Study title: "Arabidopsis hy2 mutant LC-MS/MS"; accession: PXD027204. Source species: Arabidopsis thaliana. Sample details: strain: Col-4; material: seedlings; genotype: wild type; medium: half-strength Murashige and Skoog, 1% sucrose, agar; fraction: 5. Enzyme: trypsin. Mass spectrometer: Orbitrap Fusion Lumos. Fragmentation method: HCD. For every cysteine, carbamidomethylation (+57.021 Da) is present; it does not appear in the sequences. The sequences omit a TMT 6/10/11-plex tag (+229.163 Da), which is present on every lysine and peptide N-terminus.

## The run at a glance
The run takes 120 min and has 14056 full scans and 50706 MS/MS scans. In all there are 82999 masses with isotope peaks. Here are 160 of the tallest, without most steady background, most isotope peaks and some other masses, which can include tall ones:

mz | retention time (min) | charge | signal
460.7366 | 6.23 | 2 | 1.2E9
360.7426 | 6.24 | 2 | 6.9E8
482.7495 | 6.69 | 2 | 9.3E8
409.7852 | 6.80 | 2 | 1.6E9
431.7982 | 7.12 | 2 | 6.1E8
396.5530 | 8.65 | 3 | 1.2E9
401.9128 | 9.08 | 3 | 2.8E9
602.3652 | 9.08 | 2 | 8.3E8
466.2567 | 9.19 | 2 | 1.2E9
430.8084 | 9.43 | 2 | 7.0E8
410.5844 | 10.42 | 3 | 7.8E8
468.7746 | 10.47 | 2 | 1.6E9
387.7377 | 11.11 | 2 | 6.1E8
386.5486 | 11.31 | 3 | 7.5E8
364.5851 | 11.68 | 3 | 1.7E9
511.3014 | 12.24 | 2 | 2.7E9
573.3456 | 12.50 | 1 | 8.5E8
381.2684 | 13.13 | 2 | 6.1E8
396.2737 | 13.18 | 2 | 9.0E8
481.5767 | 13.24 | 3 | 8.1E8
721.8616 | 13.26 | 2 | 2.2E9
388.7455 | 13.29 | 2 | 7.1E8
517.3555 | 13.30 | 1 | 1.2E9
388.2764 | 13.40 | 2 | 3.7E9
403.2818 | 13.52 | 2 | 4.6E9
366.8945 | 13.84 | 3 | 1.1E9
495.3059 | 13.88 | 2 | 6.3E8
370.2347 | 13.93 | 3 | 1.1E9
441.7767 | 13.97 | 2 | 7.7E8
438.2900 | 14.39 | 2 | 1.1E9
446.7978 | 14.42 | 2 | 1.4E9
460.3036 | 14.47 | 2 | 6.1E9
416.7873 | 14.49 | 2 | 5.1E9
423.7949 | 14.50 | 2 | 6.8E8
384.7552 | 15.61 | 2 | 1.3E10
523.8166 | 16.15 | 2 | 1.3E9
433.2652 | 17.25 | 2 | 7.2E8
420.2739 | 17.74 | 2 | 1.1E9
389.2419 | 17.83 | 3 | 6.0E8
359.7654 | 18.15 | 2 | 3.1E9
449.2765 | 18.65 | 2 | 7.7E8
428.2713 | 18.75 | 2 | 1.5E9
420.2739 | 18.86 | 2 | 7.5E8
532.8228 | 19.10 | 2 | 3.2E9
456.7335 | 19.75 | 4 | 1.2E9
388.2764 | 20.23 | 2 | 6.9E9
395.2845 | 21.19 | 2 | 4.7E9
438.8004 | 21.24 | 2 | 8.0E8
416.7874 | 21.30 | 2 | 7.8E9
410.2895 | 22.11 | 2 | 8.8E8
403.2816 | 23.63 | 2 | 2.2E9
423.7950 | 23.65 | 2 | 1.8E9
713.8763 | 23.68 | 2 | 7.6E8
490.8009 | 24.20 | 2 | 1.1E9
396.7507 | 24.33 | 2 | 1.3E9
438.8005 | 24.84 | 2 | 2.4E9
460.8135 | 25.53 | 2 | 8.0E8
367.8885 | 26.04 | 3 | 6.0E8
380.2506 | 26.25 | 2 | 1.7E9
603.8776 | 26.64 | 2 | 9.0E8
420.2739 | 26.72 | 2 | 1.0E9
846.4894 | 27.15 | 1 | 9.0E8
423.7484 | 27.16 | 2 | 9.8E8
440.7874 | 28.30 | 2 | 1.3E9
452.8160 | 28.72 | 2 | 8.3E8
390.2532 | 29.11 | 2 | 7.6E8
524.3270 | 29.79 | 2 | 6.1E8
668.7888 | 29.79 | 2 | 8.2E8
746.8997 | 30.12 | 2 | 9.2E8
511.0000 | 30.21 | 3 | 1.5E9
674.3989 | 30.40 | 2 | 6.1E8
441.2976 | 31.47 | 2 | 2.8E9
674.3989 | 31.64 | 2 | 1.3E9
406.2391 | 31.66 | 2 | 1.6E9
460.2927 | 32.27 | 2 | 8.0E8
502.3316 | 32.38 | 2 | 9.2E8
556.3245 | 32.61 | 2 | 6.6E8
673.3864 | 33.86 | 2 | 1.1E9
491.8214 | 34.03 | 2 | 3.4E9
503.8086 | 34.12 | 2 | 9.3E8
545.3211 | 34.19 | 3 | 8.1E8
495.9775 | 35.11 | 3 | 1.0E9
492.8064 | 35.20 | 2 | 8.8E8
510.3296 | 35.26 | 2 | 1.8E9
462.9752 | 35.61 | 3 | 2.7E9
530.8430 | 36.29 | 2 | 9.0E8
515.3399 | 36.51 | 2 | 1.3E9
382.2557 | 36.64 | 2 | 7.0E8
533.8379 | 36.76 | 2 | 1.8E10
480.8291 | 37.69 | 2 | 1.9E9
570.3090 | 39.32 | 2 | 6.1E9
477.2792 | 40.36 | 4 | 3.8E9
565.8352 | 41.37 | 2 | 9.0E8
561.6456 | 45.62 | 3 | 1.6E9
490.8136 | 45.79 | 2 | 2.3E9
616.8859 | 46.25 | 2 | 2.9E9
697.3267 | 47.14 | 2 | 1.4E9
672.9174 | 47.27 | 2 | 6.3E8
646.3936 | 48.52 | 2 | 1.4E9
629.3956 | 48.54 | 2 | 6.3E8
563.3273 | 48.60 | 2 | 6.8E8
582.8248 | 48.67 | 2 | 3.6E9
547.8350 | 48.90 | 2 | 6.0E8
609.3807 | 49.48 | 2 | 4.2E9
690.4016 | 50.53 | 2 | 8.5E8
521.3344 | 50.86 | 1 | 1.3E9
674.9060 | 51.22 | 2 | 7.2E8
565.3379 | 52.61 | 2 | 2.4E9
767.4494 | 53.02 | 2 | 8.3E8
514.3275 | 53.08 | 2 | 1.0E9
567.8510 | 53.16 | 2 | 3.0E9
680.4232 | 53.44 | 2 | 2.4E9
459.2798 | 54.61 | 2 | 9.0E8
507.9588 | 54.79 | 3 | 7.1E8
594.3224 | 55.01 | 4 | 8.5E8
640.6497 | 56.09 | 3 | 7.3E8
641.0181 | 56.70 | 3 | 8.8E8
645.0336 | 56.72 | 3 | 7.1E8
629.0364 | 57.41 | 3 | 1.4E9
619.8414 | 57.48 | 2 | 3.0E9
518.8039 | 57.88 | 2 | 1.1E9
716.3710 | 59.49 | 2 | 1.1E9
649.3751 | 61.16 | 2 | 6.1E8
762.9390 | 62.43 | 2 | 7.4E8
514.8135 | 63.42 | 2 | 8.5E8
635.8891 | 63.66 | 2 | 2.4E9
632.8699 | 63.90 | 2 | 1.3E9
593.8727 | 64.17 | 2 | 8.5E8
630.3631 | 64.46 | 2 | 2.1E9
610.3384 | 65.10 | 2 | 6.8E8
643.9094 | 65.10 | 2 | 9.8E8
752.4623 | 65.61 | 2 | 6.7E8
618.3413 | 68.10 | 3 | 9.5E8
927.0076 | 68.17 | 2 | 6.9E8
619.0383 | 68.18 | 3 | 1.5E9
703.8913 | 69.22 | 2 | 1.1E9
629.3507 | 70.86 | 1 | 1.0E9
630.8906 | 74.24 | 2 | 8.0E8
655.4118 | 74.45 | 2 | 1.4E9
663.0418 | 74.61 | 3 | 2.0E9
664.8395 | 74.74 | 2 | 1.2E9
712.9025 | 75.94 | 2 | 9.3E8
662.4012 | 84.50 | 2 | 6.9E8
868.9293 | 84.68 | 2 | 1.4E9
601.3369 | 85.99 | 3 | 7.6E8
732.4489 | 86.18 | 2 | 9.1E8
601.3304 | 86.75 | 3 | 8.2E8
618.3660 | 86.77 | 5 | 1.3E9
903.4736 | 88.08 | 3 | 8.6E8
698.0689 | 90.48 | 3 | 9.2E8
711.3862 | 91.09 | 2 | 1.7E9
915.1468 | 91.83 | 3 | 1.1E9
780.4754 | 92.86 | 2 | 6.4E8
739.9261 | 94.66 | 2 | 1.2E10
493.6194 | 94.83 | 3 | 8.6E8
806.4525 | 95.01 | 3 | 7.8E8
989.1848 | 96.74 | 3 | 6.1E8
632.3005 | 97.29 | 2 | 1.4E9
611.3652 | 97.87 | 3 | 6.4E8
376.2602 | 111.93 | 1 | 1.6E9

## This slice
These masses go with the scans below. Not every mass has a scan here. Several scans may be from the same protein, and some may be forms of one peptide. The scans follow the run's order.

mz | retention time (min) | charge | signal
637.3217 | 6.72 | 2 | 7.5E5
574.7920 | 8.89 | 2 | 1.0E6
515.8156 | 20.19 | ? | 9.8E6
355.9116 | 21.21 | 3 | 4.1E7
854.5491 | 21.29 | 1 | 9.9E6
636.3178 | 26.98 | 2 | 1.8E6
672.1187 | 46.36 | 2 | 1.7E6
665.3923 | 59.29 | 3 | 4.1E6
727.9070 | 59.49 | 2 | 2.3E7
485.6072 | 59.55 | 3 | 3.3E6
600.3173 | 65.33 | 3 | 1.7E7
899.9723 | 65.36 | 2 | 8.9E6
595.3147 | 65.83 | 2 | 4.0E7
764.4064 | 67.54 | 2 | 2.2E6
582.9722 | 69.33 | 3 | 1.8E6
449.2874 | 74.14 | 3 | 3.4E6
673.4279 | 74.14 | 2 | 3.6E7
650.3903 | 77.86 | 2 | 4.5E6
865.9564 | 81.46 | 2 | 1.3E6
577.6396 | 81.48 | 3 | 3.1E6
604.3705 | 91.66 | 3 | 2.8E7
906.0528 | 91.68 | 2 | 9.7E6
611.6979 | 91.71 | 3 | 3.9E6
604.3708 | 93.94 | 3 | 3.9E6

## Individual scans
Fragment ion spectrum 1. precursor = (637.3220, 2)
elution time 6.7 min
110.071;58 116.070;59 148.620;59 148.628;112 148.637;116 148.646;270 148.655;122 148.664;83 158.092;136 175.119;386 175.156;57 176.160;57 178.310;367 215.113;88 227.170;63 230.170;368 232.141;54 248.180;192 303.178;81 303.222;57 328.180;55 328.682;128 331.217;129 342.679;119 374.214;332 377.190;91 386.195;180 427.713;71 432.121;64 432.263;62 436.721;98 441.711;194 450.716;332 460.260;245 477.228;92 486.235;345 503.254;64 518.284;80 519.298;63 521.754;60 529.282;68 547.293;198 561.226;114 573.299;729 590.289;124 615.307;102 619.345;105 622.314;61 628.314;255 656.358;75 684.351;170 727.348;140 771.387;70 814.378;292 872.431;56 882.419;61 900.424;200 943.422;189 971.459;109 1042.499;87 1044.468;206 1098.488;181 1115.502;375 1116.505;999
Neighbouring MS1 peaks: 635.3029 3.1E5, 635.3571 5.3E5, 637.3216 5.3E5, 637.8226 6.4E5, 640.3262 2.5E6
Peptide candidates:
  TESHSEAAGR (99%)
Explained peaks: y1 = 175.12; y2 = 232.14; y3 = 303.18; y4 = 374.21; y5 = 503.25; y6 = 590.29; y7 = 727.35; y8 = 814.38; y9 = 943.42; b1 = 331.22; b2 = 460.26; b3 = 547.29; b4 = 684.35; b5 = 771.39; b5(2+) = 386.20; b6 = 900.42; b6(2+) = 450.72; b7 = 971.46; b7(2+) = 486.24; b8 = 1042.50; b8(2+) = 521.75; y1-NH3 = 158.09; y2-NH3 = 215.11; b3-H2O = 529.28; b5-H2O(2+) = 377.19; b6-H2O = 882.42; b6-H2O(2+) = 441.71; b7-H2O(2+) = 477.23; a1 = 303.22; a2 = 432.26; a3 = 519.30; a4 = 656.36; a6 = 872.43; precursor-H2O(2+) = 628.31; imm H = 110.07; tag ion = 230.17

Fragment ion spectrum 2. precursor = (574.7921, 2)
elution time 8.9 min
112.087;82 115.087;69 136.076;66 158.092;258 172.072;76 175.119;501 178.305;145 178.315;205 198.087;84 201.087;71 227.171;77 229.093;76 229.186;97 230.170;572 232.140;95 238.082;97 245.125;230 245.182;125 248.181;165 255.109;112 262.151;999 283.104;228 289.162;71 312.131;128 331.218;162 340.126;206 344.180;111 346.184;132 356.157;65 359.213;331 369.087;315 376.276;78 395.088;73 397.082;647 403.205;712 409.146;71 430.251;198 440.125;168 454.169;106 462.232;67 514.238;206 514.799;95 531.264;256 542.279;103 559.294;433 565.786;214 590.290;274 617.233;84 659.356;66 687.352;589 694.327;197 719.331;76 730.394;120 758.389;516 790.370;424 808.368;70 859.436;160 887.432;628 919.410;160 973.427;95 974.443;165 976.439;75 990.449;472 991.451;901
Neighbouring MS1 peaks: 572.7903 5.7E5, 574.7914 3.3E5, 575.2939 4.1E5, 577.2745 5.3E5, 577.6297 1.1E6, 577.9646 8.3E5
Peptide candidates:
  EAEQAESR (99%)
Explained peaks: y1 = 175.12; y2 = 262.15; y4 = 462.23; y5 = 590.29; y6 = 719.33; y7 = 790.37; b1 = 359.21; b2 = 430.25; b3 = 559.29; b4 = 687.35; b5 = 758.39; b6 = 887.43; y1-NH3 = 158.09; y2-NH3 = 245.13; a1 = 331.22; a4 = 659.36; a5 = 730.39; a6 = 859.44; precursor-H2O(2+) = 565.79; AE internal = 201.09; imm R-NH3 = 112.09; tag ion = 230.17

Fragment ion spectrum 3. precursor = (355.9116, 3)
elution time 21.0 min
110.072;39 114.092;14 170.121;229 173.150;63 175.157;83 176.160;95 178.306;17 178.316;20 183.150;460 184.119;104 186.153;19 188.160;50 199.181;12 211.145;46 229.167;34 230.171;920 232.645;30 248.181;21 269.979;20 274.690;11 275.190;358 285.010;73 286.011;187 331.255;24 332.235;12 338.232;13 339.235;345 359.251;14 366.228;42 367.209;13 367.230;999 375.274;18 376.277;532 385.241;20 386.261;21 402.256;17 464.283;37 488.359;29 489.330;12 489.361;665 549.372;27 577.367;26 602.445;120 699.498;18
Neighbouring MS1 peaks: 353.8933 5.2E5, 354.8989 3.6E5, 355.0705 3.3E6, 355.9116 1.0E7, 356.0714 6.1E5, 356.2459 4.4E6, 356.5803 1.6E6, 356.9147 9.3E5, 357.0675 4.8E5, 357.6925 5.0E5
Peptide candidates: no confident match

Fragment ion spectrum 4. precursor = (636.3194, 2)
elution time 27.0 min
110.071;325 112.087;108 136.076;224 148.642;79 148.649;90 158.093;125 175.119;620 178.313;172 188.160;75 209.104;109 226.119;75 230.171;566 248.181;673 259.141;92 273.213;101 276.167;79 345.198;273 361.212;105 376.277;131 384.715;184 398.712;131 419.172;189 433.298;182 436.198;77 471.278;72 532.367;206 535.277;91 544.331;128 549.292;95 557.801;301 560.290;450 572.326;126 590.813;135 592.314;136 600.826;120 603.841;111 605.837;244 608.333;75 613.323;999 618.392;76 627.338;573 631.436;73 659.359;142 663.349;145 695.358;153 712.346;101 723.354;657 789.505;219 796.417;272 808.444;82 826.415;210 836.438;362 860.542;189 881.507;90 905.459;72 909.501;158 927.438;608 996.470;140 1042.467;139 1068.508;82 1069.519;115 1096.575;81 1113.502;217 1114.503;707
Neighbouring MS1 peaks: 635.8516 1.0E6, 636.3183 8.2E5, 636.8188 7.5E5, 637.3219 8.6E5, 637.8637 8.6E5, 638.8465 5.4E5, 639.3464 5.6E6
Peptide candidates:
  DSQYICTR (99%)
Explained peaks: y1 = 175.12; y2 = 276.17; y3 = 436.20; y5 = 712.35; y7 = 927.44; b1 = 345.20; b3 = 560.29; b4 = 723.35; b5 = 836.44; b6 = 996.47; y1-NH3 = 158.09; y2-NH3 = 259.14; y3-NH3 = 419.17; a4 = 695.36; a5 = 808.44; imm R-NH3 = 112.09; imm Y = 136.08; tag ion = 230.17

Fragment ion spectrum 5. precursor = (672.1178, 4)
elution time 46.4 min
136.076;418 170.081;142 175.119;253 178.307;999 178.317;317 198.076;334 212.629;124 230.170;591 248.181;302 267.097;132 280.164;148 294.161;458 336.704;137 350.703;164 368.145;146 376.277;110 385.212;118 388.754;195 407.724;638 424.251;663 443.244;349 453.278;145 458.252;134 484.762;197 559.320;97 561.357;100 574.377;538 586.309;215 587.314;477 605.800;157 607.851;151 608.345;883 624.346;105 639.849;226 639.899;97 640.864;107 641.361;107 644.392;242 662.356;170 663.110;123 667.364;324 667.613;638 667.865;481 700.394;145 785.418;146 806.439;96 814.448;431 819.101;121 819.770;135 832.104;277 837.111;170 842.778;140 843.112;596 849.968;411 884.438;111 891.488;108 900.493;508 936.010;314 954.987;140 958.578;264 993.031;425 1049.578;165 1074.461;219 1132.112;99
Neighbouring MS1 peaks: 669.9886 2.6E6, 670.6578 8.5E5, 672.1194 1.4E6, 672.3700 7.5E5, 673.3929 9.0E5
Peptide candidates: unassigned

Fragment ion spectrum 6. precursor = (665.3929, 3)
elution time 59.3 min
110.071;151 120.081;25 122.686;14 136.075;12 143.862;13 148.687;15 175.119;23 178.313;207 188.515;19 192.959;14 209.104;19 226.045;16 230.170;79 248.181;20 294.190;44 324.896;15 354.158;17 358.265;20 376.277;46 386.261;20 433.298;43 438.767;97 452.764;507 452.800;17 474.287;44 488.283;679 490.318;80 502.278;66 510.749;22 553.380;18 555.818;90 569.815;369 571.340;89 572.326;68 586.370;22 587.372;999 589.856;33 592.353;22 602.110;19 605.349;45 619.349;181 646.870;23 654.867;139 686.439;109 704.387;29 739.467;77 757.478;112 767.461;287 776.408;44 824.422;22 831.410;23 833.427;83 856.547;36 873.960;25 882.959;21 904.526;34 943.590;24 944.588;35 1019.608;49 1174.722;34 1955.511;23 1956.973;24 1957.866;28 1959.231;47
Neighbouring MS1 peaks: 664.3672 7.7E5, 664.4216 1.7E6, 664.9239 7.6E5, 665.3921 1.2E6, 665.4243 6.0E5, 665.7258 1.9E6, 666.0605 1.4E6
Peptide candidates:
  VNAGPVHAYVAVPGGK (99%)
Explained peaks: y1 = 376.28; y2 = 433.30; y3 = 490.32; y4 = 587.37; y4(2+) = 294.19; y5 = 686.44; y6 = 757.48; y7 = 856.55; y8 = 1019.61; b4 = 571.34; b6 = 767.46; b7 = 904.53; b7(2+) = 452.76; b8(2+) = 488.28; b9(2+) = 569.82; b10(2+) = 619.35; b11(2+) = 654.87; y1-H2O = 358.27; a6 = 739.47; HA internal = 209.10; imm H = 110.07; imm Y = 136.08; tag ion = 230.17

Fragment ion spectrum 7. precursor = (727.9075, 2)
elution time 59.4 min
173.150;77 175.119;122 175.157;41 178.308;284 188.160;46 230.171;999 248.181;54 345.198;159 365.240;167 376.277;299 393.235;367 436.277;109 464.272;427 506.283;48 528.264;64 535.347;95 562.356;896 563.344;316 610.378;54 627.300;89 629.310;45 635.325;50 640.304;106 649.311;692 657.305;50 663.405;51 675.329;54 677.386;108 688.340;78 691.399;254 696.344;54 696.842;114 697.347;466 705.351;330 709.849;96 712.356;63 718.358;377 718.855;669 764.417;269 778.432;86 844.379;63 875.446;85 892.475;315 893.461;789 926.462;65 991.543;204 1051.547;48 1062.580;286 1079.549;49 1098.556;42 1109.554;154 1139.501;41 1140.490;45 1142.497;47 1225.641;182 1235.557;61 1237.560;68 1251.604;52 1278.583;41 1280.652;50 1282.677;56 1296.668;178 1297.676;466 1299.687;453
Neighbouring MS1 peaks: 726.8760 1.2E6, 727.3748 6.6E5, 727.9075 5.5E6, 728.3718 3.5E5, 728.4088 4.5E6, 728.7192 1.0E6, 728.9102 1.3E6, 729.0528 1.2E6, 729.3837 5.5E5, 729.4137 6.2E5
Peptide candidates:
  YAVQSDWK (99%)
Explained peaks: y1 = 376.28; y2 = 562.36; y3 = 677.39; y4 = 764.42; y5 = 892.48; y6 = 991.54; y7 = 1062.58; b1 = 393.24; b2 = 464.27; b3 = 563.34; b4 = 691.40; b5 = 778.43; b6 = 893.46; b6-H2O = 875.45; a1 = 365.24; a2 = 436.28; a3 = 535.35; a4 = 663.41; tag ion = 230.17

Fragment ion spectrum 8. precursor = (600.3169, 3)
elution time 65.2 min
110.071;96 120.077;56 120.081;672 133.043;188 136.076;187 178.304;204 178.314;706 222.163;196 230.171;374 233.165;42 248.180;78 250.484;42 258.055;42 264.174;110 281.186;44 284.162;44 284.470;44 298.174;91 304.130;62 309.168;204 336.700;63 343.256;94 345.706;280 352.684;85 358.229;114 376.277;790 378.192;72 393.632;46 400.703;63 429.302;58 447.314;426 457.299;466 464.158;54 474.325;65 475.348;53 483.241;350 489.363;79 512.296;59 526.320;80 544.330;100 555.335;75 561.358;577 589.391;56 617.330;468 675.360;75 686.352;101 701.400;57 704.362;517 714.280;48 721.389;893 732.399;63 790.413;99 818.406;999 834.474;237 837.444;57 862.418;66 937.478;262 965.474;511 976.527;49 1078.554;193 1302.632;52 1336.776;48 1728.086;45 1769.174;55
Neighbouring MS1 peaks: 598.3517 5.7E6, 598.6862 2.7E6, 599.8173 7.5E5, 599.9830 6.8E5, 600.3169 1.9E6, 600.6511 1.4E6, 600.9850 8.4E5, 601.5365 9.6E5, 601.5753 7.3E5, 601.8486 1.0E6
Peptide candidates:
  AGVCSNFLCNAK (99%)
Explained peaks: y1 = 376.28; y2 = 447.31; y3 = 561.36; y3(2+) = 281.19; y4 = 721.39; y5 = 834.47; b2 = 358.23; b3 = 457.30; b4 = 617.33; b5 = 704.36; b6 = 818.41; b7 = 965.47; b8 = 1078.55; y3-NH3 = 544.33; y4-NH3(2+) = 352.68; b5-H2O = 686.35; a3 = 429.30; a6 = 790.41; a7 = 937.48; imm F = 120.08; imm C(cam) = 133.04; tag ion = 230.17

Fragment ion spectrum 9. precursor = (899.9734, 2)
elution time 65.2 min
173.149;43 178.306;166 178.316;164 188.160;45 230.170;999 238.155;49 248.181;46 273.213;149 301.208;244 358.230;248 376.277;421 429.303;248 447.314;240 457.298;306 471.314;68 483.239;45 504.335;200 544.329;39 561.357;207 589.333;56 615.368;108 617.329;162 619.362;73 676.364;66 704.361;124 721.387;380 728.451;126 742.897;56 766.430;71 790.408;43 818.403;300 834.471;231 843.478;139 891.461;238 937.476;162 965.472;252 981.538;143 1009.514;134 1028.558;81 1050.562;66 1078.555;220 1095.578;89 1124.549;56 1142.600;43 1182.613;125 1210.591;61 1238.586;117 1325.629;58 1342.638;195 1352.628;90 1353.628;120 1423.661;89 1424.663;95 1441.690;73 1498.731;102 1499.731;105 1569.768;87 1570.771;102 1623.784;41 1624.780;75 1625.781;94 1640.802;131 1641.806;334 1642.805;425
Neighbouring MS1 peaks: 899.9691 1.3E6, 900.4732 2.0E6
The same neutral mass as scan 8, at another charge and at about the same time. The peaks in common include that scan's b6, b7, b8, y1, y2, y3, y4 and y5.
Peptide candidates:
  AGVCSNFLCNAK (99%)
Explained peaks: y1 = 376.28; y2 = 447.31; y3 = 561.36; y4 = 721.39; y5 = 834.47; y6 = 981.54; y7 = 1095.58; y8 = 1182.61; y9 = 1342.64; y11 = 1498.73; b1 = 301.21; b2 = 358.23; b3 = 457.30; b4 = 617.33; b5 = 704.36; b6 = 818.40; b7 = 965.47; b8 = 1078.56; b9 = 1238.59; b10 = 1352.63; b11 = 1423.66; y3-NH3 = 544.33; y9-NH3 = 1325.63; a1 = 273.21; a3 = 429.30; a4 = 589.33; a5 = 676.36; a6 = 790.41; a7 = 937.48; a8 = 1050.56; a9 = 1210.59; precursor-NH3(2+) = 891.46; tag ion = 230.17; b10 13C = 1353.63; b11 13C = 1424.66; y11 13C = 1499.73

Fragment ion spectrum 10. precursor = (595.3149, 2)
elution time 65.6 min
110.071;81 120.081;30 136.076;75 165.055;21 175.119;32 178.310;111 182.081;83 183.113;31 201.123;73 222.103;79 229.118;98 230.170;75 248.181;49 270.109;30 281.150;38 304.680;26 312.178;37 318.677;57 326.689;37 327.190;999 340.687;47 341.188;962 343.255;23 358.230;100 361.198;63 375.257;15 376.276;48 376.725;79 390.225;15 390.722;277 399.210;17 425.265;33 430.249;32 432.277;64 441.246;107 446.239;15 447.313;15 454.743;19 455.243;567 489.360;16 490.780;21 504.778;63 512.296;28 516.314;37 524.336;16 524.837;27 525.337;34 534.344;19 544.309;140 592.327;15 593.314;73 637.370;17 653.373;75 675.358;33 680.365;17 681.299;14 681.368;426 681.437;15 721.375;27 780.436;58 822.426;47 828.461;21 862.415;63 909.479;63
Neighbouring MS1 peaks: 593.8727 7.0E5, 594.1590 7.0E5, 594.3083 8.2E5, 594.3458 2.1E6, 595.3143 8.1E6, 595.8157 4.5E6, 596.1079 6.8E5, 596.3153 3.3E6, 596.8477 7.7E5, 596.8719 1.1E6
Peptide candidates:
  QWHVEVY (95%)
Explained peaks: y1 = 182.08; y2 = 281.15; b1 = 358.23; b2 = 544.31; b3 = 681.37; b4 = 780.44; b4(2+) = 390.72; b5 = 909.48; b5(2+) = 455.24; b6(2+) = 504.78; b5-H2O(2+) = 446.24; a2 = 516.31; a3 = 653.37; imm H = 110.07; imm Y = 136.08; tag ion = 230.17

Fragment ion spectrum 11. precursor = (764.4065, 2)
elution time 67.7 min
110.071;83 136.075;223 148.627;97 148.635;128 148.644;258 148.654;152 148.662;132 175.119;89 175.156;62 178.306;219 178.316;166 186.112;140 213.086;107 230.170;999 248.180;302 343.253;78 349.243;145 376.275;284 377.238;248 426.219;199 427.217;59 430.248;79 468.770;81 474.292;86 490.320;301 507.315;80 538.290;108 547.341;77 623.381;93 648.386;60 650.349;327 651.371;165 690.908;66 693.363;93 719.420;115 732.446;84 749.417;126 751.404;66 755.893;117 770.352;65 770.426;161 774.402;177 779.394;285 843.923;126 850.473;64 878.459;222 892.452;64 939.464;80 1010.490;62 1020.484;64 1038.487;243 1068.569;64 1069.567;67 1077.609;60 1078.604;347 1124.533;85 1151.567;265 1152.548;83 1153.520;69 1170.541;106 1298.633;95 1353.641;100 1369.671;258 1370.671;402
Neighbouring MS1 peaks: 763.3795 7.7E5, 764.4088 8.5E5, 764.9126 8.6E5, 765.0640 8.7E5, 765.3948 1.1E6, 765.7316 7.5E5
Peptide candidates:
  FICEVCNK (50%)
  FLCEVCNK (50%)
These differ only by I and L, which have the same mass.
Explained peaks (best match): y1 = 376.28; y4 = 749.42; y7 = 1151.57; b1 = 377.24; b2 = 490.32; b3 = 650.35; b4 = 779.39; b5 = 878.46; b6 = 1038.49; b7 = 1152.55; b6-H2O = 1020.48; a1 = 349.24; a6 = 1010.49; a7 = 1124.53; precursor-NH3(2+) = 755.89; tag ion = 230.17

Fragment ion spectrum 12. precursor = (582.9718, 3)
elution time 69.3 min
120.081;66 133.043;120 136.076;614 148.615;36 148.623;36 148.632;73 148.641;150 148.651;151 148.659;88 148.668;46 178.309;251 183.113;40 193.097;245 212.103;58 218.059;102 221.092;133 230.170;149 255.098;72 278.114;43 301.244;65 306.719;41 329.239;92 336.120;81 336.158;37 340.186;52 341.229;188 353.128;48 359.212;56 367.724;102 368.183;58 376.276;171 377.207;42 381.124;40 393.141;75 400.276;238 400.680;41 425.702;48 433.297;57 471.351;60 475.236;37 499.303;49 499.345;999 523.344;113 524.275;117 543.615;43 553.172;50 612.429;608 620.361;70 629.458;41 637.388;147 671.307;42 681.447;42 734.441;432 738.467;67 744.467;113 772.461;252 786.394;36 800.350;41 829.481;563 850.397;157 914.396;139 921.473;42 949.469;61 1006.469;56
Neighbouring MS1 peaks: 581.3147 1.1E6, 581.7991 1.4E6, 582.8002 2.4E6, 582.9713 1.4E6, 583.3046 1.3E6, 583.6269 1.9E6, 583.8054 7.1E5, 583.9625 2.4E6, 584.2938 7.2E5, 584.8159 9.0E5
Peptide candidates:
  M[+15.9949]FM[+15.9949]ENVPNFK (99%)
Explained peaks: y1 = 376.28; y2 = 523.34; y3 = 637.39; y4 = 734.44; y4(2+) = 367.72; b1 = 377.21; b2 = 524.28; b3 = 671.31; b4 = 800.35; b5 = 914.40; y3-NH3 = 620.36; y4-NH3(2+) = 359.21; b5-CH4SO = 850.40; b6-CH4SO = 949.47; imm F = 120.08; tag ion = 230.17

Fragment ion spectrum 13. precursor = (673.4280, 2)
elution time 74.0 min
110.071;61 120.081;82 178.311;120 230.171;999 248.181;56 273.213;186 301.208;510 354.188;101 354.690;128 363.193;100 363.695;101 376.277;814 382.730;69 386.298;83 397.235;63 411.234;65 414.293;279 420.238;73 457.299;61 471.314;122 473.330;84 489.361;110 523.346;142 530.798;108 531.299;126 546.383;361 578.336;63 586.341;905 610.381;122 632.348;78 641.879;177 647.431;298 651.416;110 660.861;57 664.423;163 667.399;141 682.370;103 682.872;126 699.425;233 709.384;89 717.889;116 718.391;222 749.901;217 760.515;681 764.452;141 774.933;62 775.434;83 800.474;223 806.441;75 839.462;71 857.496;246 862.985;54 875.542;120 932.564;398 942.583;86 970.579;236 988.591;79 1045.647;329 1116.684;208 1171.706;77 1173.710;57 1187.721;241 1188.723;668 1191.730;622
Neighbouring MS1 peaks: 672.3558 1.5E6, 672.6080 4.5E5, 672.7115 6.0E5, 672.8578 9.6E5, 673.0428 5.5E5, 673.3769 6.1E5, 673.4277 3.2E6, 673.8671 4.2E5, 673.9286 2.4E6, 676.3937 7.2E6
Peptide candidates:
  ALGDLTGIK (99%)
Explained peaks: y1 = 376.28; y2 = 489.36; y3 = 546.38; y4 = 647.43; y5 = 760.52; y6 = 875.54; y7 = 932.56; y8 = 1045.65; b1 = 301.21; b2 = 414.29; b3 = 471.31; b4 = 586.34; b5 = 699.43; b6 = 800.47; b7 = 857.50; b8 = 970.58; a1 = 273.21; a2 = 386.30; a8 = 942.58; precursor-H2O(2+) = 664.42; tag ion = 230.17

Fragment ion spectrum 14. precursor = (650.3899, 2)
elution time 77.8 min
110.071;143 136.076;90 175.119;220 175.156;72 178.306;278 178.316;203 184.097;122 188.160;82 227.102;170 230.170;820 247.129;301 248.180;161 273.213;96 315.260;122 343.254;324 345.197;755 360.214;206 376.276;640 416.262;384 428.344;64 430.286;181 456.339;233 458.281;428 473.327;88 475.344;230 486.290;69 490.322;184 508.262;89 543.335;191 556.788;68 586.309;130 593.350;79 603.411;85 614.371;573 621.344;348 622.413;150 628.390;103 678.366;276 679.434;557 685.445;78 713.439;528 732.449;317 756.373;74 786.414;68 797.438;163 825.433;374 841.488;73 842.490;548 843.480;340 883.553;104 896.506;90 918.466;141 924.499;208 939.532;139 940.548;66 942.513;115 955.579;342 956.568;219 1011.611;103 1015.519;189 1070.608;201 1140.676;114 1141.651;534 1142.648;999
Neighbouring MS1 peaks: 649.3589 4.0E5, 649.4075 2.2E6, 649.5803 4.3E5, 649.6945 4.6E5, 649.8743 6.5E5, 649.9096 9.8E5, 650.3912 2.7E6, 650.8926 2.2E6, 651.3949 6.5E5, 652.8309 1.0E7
Peptide candidates:
  DLYGFVK (99%)
Explained peaks: y1 = 376.28; y2 = 475.34; y3 = 622.41; y4 = 679.43; y5 = 842.49; y6 = 955.58; b1 = 345.20; b2 = 458.28; b3 = 621.34; b4 = 678.37; b5 = 825.43; b6 = 924.50; a2 = 430.29; a3 = 593.35; a5 = 797.44; a6 = 896.51; imm Y = 136.08; tag ion = 230.17

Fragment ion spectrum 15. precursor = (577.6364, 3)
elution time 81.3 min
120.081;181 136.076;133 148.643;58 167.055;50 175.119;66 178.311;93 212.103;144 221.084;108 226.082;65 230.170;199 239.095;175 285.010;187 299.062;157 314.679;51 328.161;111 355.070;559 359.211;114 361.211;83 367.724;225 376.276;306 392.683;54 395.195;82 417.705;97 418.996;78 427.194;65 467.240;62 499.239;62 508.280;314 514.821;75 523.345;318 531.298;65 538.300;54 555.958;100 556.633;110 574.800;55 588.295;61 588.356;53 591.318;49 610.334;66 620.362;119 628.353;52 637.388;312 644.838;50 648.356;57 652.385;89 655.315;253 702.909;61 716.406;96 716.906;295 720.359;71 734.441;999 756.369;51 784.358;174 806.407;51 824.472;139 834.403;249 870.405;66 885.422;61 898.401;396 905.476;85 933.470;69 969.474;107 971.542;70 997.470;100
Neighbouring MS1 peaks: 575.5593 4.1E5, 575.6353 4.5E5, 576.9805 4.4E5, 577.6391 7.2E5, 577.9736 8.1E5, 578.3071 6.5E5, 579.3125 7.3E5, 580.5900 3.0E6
Relative to scan 12, this peptide measures about 16.01 Da lighter. Recurring here: scan 12's y1, y2, y3, y4 and y4(2+). Moved by the same mass: that scan's b2 to 508.28, b3 to 655.32, b4 to 784.36, b5 to 898.40.
Peptide candidates:
  MFM[+15.9949]ENVPNFK (90%)
Explained peaks: y1 = 376.28; y2 = 523.35; y3 = 637.39; y4 = 734.44; y4(2+) = 367.72; b1 = 361.21; b2 = 508.28; b3 = 655.32; b4 = 784.36; b5 = 898.40; b6 = 997.47; y3-NH3 = 620.36; y4-NH3(2+) = 359.21; b3-CH4SO = 591.32; b4-CH4SO = 720.36; b5-CH4SO = 834.40; b6-CH4SO = 933.47; a5 = 870.41; a6 = 969.47; PN internal = 212.10; imm F = 120.08; tag ion = 230.17

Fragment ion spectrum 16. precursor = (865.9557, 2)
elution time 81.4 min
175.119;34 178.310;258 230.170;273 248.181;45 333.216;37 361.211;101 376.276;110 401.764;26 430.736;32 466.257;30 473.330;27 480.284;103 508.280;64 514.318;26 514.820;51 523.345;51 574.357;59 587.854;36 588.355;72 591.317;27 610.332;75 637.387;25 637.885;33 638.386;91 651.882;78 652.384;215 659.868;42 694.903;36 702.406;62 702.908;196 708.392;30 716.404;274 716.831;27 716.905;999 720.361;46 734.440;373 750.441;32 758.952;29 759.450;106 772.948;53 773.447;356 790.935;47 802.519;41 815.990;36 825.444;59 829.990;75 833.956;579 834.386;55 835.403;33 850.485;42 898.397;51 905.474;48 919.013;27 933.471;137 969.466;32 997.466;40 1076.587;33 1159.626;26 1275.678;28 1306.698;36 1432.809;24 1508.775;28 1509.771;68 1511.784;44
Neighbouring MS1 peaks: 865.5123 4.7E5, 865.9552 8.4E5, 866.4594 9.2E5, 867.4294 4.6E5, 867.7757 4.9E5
The same neutral mass as scan 15, at another charge and at about the same time. Shared peaks include that scan's b1, b2, b5, b6, y1, y2, y3 and y4.
Peptide candidates:
  MFM[+15.9949]ENVPNFK (99%)
Explained peaks: y1 = 376.28; y2 = 523.35; y3 = 637.39; y4 = 734.44; y7 = 1076.59; b1 = 361.21; b2 = 508.28; b5 = 898.40; b6 = 997.47; y8-CH4SO = 1159.63; y9-CH4SO = 1306.70; b3-CH4SO = 591.32; b4-CH4SO = 720.36; b6-CH4SO = 933.47; a1 = 333.22; a2 = 480.28; precursor-CH4SO(2+) = 833.96; tag ion = 230.17

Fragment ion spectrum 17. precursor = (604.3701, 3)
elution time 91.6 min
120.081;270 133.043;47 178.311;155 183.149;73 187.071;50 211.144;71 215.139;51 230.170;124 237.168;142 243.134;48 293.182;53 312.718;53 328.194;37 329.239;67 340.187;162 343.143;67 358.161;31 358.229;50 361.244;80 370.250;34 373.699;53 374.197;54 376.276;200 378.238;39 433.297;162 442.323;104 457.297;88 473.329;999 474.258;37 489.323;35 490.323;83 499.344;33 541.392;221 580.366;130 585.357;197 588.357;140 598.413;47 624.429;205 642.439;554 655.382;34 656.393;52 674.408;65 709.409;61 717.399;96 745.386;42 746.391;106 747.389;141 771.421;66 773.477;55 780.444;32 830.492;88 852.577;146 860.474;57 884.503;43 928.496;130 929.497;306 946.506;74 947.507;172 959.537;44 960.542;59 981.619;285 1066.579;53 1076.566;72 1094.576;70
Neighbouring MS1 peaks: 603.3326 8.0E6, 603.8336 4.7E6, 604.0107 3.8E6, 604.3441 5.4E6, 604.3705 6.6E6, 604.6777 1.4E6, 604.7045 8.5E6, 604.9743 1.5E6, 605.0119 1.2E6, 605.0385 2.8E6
Peptide candidates:
  VLVTPLELEDPK (99%)
Explained peaks: y1 = 376.28; y2 = 473.33; y2(2+) = 237.17; y3 = 588.36; y4 = 717.40; b1 = 329.24; b2 = 442.32; b3 = 541.39; b4 = 642.44; b6 = 852.58; b7 = 981.62; b4-H2O = 624.43; PL-CO internal = 183.15; PL internal = 211.14; LE-CO internal = 215.14; LE internal = 243.13; PLE internal = 340.19; LED internal = 358.16; tag ion = 230.17
Probable co-eluting peptide: IFPSVGEAAEFGK [z=3] - y2 = 433.30; b2 = 490.32; y3 = 580.37; b4 = 674.41; y4 = 709.41; b5 = 773.48; y5 = 780.44; b7 = 959.54

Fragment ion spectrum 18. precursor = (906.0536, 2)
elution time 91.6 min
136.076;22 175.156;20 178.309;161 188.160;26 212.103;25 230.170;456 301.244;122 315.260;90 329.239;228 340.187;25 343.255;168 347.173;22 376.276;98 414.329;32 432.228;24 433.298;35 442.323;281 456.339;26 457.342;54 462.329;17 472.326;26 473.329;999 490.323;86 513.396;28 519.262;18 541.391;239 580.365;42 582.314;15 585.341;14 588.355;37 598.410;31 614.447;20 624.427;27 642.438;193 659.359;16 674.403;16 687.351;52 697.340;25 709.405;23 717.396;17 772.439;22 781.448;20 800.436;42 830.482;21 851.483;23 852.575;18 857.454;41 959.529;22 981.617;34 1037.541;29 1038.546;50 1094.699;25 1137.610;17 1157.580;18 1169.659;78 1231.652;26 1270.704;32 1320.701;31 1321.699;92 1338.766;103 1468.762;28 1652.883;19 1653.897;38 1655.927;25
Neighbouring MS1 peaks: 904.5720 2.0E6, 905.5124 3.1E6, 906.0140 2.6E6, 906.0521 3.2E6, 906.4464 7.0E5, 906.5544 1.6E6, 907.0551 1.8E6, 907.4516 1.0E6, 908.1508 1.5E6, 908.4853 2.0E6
The same neutral mass as scan 17, at another charge and at about the same time. Recurring here: that scan's b3, b4, b6, b7, y1, y2, y3 and y4.
Peptide candidates:
  VLVTPLELEDPK (99%)
Explained peaks: y1 = 376.28; y2 = 473.33; y3 = 588.36; y4 = 717.40; y5 = 830.48; y6 = 959.53; y8 = 1169.66; y9 = 1270.70; b1 = 329.24; b2 = 442.32; b3 = 541.39; b4 = 642.44; b6 = 852.58; b7 = 981.62; b8 = 1094.70; b10 = 1338.77; b4-H2O = 624.43; a1 = 301.24; a2 = 414.33; a3 = 513.40; a4 = 614.45; PLE internal = 340.19; PLELE internal = 582.31; PLELED internal = 697.34; tag ion = 230.17
Probable co-eluting peptide: IFPSVGEAAEFGK [z=2] - y2 = 433.30; b2 = 490.32; y3 = 580.37; b4 = 674.40; y4 = 709.41; y6 = 851.48; y8 = 1037.54; y11 = 1320.70

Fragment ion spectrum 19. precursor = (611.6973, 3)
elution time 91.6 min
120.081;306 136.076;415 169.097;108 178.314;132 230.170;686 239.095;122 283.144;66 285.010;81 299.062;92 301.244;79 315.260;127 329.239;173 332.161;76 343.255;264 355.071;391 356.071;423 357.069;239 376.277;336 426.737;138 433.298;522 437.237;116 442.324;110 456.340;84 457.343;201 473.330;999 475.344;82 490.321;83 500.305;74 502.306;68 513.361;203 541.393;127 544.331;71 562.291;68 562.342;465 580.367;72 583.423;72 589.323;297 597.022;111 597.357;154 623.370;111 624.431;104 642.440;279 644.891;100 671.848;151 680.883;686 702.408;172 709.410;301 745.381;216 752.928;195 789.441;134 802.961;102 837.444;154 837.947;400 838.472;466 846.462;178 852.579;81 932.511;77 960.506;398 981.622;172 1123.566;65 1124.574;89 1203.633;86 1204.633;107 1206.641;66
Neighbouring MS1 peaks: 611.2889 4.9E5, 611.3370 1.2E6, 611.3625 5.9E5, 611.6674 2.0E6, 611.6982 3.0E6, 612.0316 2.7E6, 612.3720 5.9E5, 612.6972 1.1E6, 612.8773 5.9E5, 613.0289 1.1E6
Compared with scan 18, this peptide measures about 21.98 Da heavier. The peaks in common include scan 18's b1, b2, b3, b4, b6, b7, y1 and y2.
Peptide candidates:
  VLVTPLELEDPK and a sodium ion in place of a proton (+21.982 Da), position not fixed by the fragments (90%)
Explained peaks: y1 = 376.28; y2 = 473.33; y5(2+) = 426.74; y11(2+) = 752.93; b1 = 329.24; b2 = 442.32; b3 = 541.39; b4 = 642.44; b6 = 852.58; b7 = 981.62; b4-H2O = 624.43; a1 = 301.24; tag ion = 230.17

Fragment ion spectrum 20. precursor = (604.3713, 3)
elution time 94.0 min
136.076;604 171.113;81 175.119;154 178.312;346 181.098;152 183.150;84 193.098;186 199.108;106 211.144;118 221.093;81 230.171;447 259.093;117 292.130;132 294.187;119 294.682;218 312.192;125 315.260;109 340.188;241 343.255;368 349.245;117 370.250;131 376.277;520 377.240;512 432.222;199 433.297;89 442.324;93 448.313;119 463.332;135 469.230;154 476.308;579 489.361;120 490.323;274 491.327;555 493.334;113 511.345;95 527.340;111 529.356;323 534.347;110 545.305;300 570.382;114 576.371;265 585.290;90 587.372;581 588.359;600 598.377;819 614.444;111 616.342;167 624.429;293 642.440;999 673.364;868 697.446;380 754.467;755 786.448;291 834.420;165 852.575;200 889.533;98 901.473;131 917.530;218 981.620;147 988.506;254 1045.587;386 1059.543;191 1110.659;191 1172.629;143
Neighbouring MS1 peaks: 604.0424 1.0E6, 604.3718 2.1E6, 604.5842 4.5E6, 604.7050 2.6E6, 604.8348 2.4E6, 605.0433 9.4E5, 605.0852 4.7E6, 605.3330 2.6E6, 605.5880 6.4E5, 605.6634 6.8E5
Peptide candidates:
  VISIPLEELPNK at M+1 (90%)
Explained peaks: y1 = 376.28; y2 = 490.32; y3 = 587.37; y3(2+) = 294.19; b2 = 442.32; b3 = 529.36; b4 = 642.44; b6 = 852.58; b7 = 981.62; b8 = 1110.66; b3-H2O = 511.35; b4-H2O = 624.43; a4 = 614.44; PLE internal = 340.19; PLEE internal = 469.23; tag ion = 230.17
Probable co-eluting peptide: IPSAVGYQPTLASDLGALQER [z=4] - y1 = 175.12; y3 = 432.22; b3 = 527.34; y4 = 545.31; b4 = 598.38; y5 = 616.34; y6 = 673.36; b5 = 697.45; b6 = 754.47; y7 = 786.45; y8 = 901.47; b7 = 917.53; y9 = 988.51; b8 = 1045.59; y10 = 1059.54; y11 = 1172.63

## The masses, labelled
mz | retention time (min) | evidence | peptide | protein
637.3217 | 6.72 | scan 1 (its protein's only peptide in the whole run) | TESHSEAAGR | At3g57940 (rests on one peptide)
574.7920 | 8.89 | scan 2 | EAEQAESR | DTX33
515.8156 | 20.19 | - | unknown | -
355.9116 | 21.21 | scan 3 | unknown | -
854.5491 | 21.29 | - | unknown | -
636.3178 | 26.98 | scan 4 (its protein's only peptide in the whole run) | DSQYICTR | hypothetical protein (A0A7G2FB24) (rests on one peptide)
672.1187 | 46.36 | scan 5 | unknown | -
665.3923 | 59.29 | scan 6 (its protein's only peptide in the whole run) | VNAGPVHAYVAVPGGK | 3-dehydroquinate synthase (B9DHA5) (rests on one peptide)
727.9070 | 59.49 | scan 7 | YAVQSDWK | IDD5 (or a close relative)
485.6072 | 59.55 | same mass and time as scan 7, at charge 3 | YAVQSDWK | IDD5 (or a close relative)
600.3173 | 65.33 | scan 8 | AGVCSNFLCNAK | RFNR1
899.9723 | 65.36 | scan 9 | AGVCSNFLCNAK | RFNR1
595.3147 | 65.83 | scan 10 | QWHVEVY | RFNR1 (or a close relative)
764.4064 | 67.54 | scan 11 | FICEVCNK (I or L uncertain) | IDD5 (or a close relative)
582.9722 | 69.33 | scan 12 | M[+15.9949]FM[+15.9949]ENVPNFK | RFNR1
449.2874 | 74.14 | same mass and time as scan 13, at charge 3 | ALGDLTGIK | IDD5 (or a close relative)
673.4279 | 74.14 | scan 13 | ALGDLTGIK | IDD5 (or a close relative)
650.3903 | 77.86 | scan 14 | DLYGFVK | DTX33
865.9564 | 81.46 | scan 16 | MFM[+15.9949]ENVPNFK | RFNR1
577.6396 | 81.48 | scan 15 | MFM[+15.9949]ENVPNFK | RFNR1
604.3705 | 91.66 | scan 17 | VLVTPLELEDPK | RFNR1
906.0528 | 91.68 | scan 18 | VLVTPLELEDPK | RFNR1
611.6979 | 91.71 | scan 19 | VLVTPLELEDPK with a sodium ion in place of a proton (+21.982 Da) (unlocalised) | RFNR1
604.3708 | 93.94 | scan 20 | VISIPLEELPNK at M+1 | CAS

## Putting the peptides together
- Scans 2 and 14: 2 peptides of Protein DETOXIFICATION 33 (DTX33, Q9SX83). These scans cover residues 255-261 and 467-474 of its 484 residues.
- Scans 7, 11 and 13: 3 peptides of Protein indeterminate-domain 5, chloroplastic (IDD5, Q9ZUL3). These scans cover residues 81-88, 137-145 and 166-173 of its 602 residues. Each could also come from a close relative.
- Scans 8, 9, 10, 12, 15, 16, 17, 18 and 19: 4 peptides of Ferredoxin--NADP reductase, root isozyme 1, chloroplastic (RFNR1, Q9M0V6). These scans cover residues 72-83, 193-204, 249-258 and 372-378 of its 378 residues. 1 of the peptides could also come from a close relative.